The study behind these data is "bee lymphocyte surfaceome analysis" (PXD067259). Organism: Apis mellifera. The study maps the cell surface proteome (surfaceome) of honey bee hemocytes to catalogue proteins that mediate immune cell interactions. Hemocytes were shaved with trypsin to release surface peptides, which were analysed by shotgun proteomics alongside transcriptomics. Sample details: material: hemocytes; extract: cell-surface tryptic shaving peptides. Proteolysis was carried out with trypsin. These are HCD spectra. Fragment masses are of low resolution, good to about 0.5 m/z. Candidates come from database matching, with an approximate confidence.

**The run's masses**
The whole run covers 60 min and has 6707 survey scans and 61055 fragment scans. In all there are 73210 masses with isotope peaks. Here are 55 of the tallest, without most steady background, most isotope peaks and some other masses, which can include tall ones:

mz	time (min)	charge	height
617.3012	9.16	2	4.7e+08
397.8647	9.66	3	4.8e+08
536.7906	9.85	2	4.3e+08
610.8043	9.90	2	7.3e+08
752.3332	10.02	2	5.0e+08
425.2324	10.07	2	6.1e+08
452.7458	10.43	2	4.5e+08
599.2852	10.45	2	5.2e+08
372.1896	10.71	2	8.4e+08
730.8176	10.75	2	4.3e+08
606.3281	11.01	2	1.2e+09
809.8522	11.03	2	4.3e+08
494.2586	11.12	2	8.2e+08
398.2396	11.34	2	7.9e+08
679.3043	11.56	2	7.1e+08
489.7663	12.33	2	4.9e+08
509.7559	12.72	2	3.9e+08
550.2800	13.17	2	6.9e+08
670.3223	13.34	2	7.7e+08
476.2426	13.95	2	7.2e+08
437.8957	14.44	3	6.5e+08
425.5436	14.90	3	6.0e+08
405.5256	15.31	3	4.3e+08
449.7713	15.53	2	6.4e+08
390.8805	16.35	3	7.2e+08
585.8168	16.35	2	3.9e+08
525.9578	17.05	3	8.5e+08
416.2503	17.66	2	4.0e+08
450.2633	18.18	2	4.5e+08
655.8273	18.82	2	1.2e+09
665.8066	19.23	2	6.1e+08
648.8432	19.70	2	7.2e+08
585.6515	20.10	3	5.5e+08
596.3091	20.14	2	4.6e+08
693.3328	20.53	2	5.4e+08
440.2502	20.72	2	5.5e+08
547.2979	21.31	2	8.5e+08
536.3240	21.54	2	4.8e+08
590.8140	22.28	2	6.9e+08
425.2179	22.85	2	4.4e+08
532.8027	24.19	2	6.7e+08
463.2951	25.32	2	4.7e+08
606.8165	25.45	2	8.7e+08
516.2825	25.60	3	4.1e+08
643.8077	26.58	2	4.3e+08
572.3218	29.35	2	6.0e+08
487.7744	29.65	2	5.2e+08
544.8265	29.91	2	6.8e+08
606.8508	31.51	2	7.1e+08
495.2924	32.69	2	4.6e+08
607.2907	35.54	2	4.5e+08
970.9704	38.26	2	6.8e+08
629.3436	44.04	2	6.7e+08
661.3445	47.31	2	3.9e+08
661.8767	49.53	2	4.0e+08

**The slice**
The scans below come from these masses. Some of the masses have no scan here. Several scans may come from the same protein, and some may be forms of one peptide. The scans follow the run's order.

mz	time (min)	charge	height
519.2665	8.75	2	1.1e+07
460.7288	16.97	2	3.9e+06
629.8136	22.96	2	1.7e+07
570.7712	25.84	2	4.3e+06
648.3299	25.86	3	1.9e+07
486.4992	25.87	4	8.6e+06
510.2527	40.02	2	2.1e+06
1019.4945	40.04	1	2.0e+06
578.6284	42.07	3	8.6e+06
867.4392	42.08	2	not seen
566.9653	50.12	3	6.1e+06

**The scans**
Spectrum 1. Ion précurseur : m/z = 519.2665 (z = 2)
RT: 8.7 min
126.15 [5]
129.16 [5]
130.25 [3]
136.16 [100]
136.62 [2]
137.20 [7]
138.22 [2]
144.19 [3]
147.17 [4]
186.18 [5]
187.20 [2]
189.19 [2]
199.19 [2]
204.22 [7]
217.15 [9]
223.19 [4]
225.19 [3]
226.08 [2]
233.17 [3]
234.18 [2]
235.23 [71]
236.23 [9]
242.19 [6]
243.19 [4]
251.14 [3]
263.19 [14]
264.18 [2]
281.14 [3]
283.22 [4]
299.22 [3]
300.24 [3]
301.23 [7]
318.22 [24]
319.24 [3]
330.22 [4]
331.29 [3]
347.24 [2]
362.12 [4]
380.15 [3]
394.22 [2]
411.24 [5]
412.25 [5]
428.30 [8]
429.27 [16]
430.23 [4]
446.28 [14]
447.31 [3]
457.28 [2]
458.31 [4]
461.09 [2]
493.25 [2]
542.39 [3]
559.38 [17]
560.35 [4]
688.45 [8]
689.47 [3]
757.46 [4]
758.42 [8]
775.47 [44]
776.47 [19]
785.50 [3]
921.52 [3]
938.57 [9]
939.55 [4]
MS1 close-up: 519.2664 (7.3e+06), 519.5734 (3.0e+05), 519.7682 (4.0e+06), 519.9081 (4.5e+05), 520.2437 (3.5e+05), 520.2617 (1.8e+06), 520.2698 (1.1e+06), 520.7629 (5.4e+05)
Sequence: VYSEIQNGK (prob. 99%)
Interpreted peaks: y1-H2O = 129.16, imm Y = 136.16, y1 = 147.17, y2-H2O = 186.18, y2 = 204.22, a2 = 235.23, b2 = 263.19, y3-NH3 = 301.23, y3 = 318.22, y4-H2O = 428.30, y4-NH3 = 429.27, y4-NH3 13C = 430.23, y4 = 446.28, y4 13C = 447.31, y5-NH3 = 542.39, y5 = 559.38, y5 13C = 560.35, y6 = 688.45, y6 13C = 689.47, y7-H2O = 757.46, y7-NH3 = 758.42, y7 = 775.47, y7 13C = 776.47, y8-NH3 = 921.52, y8 = 938.57, y8 13C = 939.55

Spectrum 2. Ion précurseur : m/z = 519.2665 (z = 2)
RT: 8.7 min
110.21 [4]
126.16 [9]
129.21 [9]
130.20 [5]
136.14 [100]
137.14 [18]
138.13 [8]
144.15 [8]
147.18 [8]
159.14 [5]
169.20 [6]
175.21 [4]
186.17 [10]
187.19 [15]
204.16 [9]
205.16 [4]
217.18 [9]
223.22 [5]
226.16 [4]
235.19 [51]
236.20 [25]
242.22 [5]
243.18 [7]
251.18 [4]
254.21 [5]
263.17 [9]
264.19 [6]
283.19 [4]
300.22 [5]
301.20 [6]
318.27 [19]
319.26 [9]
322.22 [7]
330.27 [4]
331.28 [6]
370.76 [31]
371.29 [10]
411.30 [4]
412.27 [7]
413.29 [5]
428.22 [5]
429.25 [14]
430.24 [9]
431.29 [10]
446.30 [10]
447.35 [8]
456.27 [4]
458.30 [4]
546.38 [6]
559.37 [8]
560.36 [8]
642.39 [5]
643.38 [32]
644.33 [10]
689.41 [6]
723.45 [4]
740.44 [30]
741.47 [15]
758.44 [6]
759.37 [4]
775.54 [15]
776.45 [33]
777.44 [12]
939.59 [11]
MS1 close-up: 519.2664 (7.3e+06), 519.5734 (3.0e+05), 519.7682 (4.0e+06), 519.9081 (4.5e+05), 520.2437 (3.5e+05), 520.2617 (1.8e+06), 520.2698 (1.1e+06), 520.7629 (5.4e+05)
The same precursor as scan 1 and at about the same time. Shared peaks include scan 1's b2, y1, y2, y3, y4, y5 and y7.
Sequence: VYSEIQNGK (prob. 99%)
Interpreted peaks: y1-H2O = 129.21, imm Y = 136.14, y1 = 147.18, y2-H2O = 186.17, y2-NH3 = 187.19, y2 = 204.16, a2 = 235.19, b2 = 263.17, y3-H2O = 300.22, y3-NH3 = 301.20, y3 = 318.27, a3 = 322.22, y4-NH3 = 429.25, y4 = 446.30, y5 = 559.37, y7-NH3 = 758.44, y7 = 775.54

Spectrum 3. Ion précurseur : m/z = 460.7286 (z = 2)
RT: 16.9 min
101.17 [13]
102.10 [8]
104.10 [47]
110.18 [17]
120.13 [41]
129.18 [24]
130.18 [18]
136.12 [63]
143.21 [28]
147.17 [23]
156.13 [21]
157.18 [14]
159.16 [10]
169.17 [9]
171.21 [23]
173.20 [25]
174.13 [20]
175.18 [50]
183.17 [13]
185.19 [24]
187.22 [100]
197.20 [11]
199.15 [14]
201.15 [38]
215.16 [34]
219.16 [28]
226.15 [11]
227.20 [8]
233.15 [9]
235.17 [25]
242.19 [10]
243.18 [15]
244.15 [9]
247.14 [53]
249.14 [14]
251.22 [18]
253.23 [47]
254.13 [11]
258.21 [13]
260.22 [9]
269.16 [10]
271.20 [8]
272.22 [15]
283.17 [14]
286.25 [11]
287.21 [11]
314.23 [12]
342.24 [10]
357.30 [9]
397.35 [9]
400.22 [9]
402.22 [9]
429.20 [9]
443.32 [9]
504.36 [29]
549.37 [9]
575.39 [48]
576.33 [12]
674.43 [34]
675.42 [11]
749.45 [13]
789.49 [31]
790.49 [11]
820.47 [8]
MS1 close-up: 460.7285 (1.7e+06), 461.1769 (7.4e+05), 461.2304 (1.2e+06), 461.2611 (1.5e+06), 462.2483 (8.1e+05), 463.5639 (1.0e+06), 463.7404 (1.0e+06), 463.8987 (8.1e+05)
Sequence: MDVASLER (prob. 99%)
Interpreted peaks: y1 = 175.18, a2 = 219.16, b2 = 247.14, y2-H2O = 286.25, y2-NH3 = 287.21, y4 = 504.36, y5 = 575.39, y5 13C = 576.33, y6 = 674.43, y6 13C = 675.42, y7 = 789.49, y7 13C = 790.49

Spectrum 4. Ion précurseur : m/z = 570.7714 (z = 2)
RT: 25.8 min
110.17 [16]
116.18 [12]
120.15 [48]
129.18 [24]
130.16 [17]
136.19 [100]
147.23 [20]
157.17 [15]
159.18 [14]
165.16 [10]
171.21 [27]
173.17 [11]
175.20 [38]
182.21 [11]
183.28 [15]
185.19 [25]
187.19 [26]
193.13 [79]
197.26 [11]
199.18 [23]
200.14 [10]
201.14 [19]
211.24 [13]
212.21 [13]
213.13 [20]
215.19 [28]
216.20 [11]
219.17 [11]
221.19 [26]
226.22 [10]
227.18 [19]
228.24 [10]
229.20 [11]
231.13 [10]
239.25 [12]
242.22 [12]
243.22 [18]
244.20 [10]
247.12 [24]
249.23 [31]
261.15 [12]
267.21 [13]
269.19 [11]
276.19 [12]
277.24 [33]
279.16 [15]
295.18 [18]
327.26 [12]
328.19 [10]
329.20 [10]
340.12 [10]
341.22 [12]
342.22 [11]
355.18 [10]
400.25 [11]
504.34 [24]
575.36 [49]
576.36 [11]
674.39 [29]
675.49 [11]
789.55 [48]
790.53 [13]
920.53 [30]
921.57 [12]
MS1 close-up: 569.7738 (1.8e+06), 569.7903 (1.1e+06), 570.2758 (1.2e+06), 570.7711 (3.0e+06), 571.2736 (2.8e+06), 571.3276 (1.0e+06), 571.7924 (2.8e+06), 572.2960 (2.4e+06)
Against scan 3, the neutral mass is about 220.09 Da heavier. Recurring here: that scan's y1, y4, y5, y6 and y7.
Sequence: GYMDVASLER (prob. 99%)
Interpreted peaks: imm Y = 136.19, y1-H2O = 157.17, y1 = 175.20, a2 = 193.13, b2 = 221.19, y3-NH3 = 400.25, y4 = 504.34, y5 = 575.36, y5 13C = 576.36, y6 = 674.39, y6 13C = 675.49, y7 = 789.55, y7 13C = 790.53, y8 = 920.53, y8 13C = 921.57

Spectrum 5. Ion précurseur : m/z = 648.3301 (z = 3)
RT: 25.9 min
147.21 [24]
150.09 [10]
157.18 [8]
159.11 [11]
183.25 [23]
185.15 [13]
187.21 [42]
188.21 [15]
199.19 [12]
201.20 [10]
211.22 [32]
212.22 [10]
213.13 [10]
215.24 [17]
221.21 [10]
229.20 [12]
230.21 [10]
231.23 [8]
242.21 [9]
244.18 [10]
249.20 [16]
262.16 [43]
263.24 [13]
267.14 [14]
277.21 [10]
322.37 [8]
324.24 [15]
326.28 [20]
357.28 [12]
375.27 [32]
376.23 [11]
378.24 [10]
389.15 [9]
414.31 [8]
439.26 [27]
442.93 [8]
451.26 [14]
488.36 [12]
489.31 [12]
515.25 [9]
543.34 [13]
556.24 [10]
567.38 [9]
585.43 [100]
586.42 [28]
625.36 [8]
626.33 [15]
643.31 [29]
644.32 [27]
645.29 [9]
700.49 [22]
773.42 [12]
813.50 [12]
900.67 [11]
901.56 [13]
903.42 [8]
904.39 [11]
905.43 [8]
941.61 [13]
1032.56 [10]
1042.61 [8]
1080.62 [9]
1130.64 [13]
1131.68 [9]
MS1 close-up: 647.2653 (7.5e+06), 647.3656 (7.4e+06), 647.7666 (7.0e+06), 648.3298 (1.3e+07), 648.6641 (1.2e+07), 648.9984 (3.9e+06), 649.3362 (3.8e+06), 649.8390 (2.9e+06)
Sequence: KTFEHEETGAIDPLLDK (prob. 99%)
Interpreted peaks: y1 = 147.21, y2-H2O = 244.18, y2 = 262.16, b5(2+) = 322.37, y3-H2O = 357.28, y3 = 375.27, y3 13C = 376.23, y8(2+) = 442.93, b7(2+) = 451.26, y4 = 488.36, y5-H2O = 567.38, y5 = 585.43, b5-H2O = 625.36, b5-NH3 = 626.33, b5 = 643.31, y6 = 700.49, y7 = 813.50, b7 = 901.56, y9 = 941.61, y10 = 1042.61, b10 = 1130.64, b10 13C = 1131.68

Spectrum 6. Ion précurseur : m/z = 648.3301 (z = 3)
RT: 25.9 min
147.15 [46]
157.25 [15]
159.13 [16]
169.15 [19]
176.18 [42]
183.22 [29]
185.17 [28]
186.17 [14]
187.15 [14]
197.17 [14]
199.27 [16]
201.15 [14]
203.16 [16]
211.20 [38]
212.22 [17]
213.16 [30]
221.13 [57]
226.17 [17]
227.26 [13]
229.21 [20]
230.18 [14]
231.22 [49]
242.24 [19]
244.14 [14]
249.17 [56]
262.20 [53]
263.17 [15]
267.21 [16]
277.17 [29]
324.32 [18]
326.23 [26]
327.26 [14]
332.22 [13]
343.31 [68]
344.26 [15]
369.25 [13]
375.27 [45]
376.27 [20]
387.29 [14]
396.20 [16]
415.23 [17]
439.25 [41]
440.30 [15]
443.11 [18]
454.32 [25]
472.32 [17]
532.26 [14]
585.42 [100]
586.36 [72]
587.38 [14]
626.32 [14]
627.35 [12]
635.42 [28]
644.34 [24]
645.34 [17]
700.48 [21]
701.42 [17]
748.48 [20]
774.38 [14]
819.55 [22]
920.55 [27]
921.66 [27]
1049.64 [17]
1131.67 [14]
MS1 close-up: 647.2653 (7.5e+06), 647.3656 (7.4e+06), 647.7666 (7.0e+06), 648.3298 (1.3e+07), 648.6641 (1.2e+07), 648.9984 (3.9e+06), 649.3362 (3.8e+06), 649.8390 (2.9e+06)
The same precursor as scan 5 and at about the same time. Shared peaks include scan 5's y1, y2, y3, y5, y6 and y8(2+).
Sequence: KTFEHEETGAIDPLLDK (prob. 99%)
Interpreted peaks: y1 = 147.15, b2-NH3 = 213.16, y2-H2O = 244.14, y2 = 262.20, y3 = 375.27, y8(2+) = 443.11, y5 = 585.42, b5-NH3 = 626.32, y6 = 700.48

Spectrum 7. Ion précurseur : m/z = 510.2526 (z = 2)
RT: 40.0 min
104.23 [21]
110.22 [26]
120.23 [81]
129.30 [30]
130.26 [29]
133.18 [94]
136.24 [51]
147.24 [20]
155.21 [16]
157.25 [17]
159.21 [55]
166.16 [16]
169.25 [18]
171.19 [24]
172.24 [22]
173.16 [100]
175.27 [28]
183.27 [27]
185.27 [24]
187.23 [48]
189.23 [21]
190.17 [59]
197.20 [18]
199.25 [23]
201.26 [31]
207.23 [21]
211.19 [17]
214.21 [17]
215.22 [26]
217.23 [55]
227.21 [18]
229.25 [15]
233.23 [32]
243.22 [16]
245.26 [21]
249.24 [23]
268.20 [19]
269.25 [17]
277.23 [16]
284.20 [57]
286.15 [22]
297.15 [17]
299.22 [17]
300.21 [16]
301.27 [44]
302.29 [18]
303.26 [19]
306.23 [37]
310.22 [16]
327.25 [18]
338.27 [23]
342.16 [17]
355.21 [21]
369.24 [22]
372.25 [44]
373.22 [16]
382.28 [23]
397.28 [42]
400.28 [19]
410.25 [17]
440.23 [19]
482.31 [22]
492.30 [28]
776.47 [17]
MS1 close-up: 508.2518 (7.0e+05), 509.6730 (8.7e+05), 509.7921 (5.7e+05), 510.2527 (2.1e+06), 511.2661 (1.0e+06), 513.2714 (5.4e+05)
Sequence: WNAITMLGN (prob. 99%)
Interpreted peaks: imm M = 104.23, y1 = 133.18, y2 = 190.17, b2-NH3 = 284.20, b2 = 301.27, y3 = 303.26, b3-NH3 = 355.21, b3 = 372.25, b3 13C = 373.22

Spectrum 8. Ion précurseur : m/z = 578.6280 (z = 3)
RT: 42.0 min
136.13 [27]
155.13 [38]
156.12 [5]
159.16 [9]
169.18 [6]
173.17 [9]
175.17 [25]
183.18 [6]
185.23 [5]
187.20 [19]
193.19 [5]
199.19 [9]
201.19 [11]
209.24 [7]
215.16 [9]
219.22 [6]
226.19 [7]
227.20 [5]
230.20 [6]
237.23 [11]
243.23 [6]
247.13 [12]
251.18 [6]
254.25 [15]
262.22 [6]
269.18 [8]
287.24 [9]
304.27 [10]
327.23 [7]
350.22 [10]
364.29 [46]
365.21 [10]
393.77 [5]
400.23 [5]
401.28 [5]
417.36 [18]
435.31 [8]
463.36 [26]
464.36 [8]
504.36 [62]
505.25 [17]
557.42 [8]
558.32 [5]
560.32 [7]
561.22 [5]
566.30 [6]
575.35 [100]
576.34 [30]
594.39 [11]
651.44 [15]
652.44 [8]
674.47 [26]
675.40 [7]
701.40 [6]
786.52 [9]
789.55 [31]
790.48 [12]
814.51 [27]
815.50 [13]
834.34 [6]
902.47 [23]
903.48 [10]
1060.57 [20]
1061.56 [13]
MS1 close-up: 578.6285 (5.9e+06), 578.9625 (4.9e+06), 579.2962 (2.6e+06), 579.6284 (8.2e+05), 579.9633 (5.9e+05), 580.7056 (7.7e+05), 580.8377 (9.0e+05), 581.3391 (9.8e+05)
Against scan 4, this peptide measures about 593.33 Da heavier. Shared peaks include scan 4's y1, y4, y5, y6 and y7. Moved by the same mass: scan 4's b2 to 814.51 (b7 here).
Sequence: ILHVMGYMDVASLER (prob. 99%)
Interpreted peaks: imm Y = 136.13, y1 = 175.17, a2 = 199.19, y2-NH3 = 287.24, y2 = 304.27, b3 = 364.29, b3 13C = 365.21, y3-NH3 = 400.23, y3 = 417.36, b4 = 463.36, y4 = 504.36, y4 13C = 505.25, y5-H2O = 557.42, y5 = 575.35, y5 13C = 576.34, b5 = 594.39, b6 = 651.44, b6 13C = 652.44, y6 = 674.47, y6 13C = 675.40, y7 = 789.55, y7 13C = 790.48, b7 = 814.51, b7 13C = 815.50, y8-H2O = 902.47, y8-H2O 13C = 903.48, b9 = 1060.57, b9 13C = 1061.56

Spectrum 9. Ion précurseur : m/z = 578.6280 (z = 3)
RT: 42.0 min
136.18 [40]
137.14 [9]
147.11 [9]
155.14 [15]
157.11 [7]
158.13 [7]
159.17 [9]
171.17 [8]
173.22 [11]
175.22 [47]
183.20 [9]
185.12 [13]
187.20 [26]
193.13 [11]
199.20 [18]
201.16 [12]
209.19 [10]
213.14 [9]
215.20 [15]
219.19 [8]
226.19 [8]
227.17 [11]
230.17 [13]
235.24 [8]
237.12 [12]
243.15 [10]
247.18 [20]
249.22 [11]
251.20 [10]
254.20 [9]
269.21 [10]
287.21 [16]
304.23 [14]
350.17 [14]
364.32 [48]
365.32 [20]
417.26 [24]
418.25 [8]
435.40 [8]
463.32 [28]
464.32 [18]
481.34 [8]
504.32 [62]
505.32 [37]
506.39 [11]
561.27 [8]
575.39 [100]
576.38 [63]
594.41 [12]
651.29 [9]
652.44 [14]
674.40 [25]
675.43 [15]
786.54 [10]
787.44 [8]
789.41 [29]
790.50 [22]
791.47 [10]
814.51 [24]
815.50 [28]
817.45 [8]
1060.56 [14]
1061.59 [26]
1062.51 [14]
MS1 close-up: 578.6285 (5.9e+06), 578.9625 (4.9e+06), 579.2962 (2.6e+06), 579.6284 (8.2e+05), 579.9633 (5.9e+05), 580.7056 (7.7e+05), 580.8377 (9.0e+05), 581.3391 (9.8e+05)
The same precursor as scan 8 and at about the same time. Shared peaks include scan 8's b9, y1, y2, y3, y4, y5, y6 and y7.
Sequence: ILHVMGYMDVASLER (prob. 99%)
Interpreted peaks: imm Y = 136.18, y1-H2O = 157.11, y1-NH3 = 158.13, y1 = 175.22, a2 = 199.20, b2-H2O or y3(2+) = 209.19, b2 = 227.17, y2-NH3 = 287.21, y2 = 304.23, b3 = 364.32, y3 = 417.26, y3 13C = 418.25, a4 = 435.40, b4 = 463.32, y4 = 504.32, y5 = 575.39, b5 = 594.41, y6 = 674.40, y6 13C = 675.43, y7 = 789.41, b7 = 814.51, b9 = 1060.56

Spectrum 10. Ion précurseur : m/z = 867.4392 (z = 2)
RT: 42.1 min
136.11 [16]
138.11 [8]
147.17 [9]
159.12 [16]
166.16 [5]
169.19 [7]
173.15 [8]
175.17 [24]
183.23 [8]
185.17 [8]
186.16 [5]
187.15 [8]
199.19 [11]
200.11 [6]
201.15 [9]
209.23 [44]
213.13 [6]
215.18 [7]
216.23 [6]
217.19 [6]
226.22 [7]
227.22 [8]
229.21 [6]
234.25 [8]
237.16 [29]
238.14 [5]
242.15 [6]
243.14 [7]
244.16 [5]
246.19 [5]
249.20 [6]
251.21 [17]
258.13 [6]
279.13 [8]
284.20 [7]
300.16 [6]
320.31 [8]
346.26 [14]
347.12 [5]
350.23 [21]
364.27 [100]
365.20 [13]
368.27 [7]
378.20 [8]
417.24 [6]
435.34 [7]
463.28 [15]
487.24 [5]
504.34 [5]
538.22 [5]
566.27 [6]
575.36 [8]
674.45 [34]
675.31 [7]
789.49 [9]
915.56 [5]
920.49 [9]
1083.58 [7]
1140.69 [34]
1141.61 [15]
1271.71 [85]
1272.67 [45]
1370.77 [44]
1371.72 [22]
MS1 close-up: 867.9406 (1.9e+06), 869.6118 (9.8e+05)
The same neutral mass as scan 8, at another charge and at about the same time. The peaks in common include scan 8's b3, b4, y1, y3, y4, y5, y6 and y7.
Sequence: ILHVMGYMDVASLER (prob. 99%)
Interpreted peaks: imm Y = 136.11, y1 = 175.17, a2 = 199.19, b2-H2O = 209.23, b2 = 227.22, b3-H2O = 346.26, b3 = 364.27, b3 13C = 365.20, y3 = 417.24, a4 = 435.34, b4 = 463.28, y4-NH3 = 487.24, y4 = 504.34, y5 = 575.36, y6 = 674.45, y6 13C = 675.31, y7 = 789.49, y8 = 920.49, y9 = 1083.58, y10 = 1140.69, y11 = 1271.71, y11 13C = 1272.67, y12 = 1370.77, y12 13C = 1371.72

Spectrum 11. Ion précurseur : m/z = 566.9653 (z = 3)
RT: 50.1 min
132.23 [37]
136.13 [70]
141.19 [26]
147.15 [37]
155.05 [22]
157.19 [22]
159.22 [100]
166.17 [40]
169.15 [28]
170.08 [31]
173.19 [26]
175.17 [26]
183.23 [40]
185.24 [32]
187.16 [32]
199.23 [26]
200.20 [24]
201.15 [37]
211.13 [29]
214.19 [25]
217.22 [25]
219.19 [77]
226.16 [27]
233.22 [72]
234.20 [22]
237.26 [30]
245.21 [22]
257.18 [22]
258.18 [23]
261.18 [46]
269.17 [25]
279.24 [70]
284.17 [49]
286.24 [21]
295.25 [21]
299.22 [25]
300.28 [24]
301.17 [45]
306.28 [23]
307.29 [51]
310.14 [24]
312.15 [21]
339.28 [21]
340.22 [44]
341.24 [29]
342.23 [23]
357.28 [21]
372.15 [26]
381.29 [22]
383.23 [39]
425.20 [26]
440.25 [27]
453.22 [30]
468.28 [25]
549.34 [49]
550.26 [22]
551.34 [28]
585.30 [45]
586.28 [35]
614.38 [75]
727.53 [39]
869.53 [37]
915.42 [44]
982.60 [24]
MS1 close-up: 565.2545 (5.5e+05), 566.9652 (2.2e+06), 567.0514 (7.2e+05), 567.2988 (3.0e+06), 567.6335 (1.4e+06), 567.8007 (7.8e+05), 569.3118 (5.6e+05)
Compared with scan 7, this peptide measures about 679.38 Da heavier. The peaks in common include scan 7's b2 and b3. Shifted by that mass: scan 7's y2 to 869.53 (y8 here), y3 to 982.60 (y9 here).
Sequence: WNAITMLGNLAMHVK (prob. 99%)
Interpreted peaks: y1 = 147.15, imm W = 159.22, b2 = 301.17, b3 = 372.15, y3 = 383.23, b4-NH3 = 468.28, y5 = 585.30, b13(2+) = 727.53, y8 = 869.53, y9 = 982.60

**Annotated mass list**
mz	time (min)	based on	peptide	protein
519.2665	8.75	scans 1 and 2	VYSEIQNGK	Larval-specific very high density lipoprotein precursor (A0A7M6UWP8)
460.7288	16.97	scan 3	MDVASLER	Larval-specific very high density lipoprotein precursor (A0A7M6UWP8)
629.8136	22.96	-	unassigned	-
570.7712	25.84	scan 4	GYMDVASLER	Larval-specific very high density lipoprotein precursor (A0A7M6UWP8)
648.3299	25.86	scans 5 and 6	KTFEHEETGAIDPLLDK	Larval-specific very high density lipoprotein precursor (A0A7M6UWP8)
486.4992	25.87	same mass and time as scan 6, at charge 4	KTFEHEETGAIDPLLDK	Larval-specific very high density lipoprotein precursor (A0A7M6UWP8)
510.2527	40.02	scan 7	WNAITMLGN	Larval-specific very high density lipoprotein precursor (A0A7M6UWP8)
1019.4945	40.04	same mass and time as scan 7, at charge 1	WNAITMLGN	Larval-specific very high density lipoprotein precursor (A0A7M6UWP8)
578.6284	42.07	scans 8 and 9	ILHVMGYMDVASLER	Larval-specific very high density lipoprotein precursor (A0A7M6UWP8)
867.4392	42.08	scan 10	ILHVMGYMDVASLER	Larval-specific very high density lipoprotein precursor (A0A7M6UWP8)
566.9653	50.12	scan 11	WNAITMLGNLAMHVK	Larval-specific very high density lipoprotein precursor (A0A7M6UWP8)

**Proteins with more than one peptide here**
- Scans 1, 2, 3, 4, 5, 6, 7, 8, 9, 10 and 11: 7 peptides of Larval-specific very high density lipoprotein precursor (726182, A0A7M6UWP8). These scans cover residues 363-386, 425-439 and 477-493 of its 1507 residues.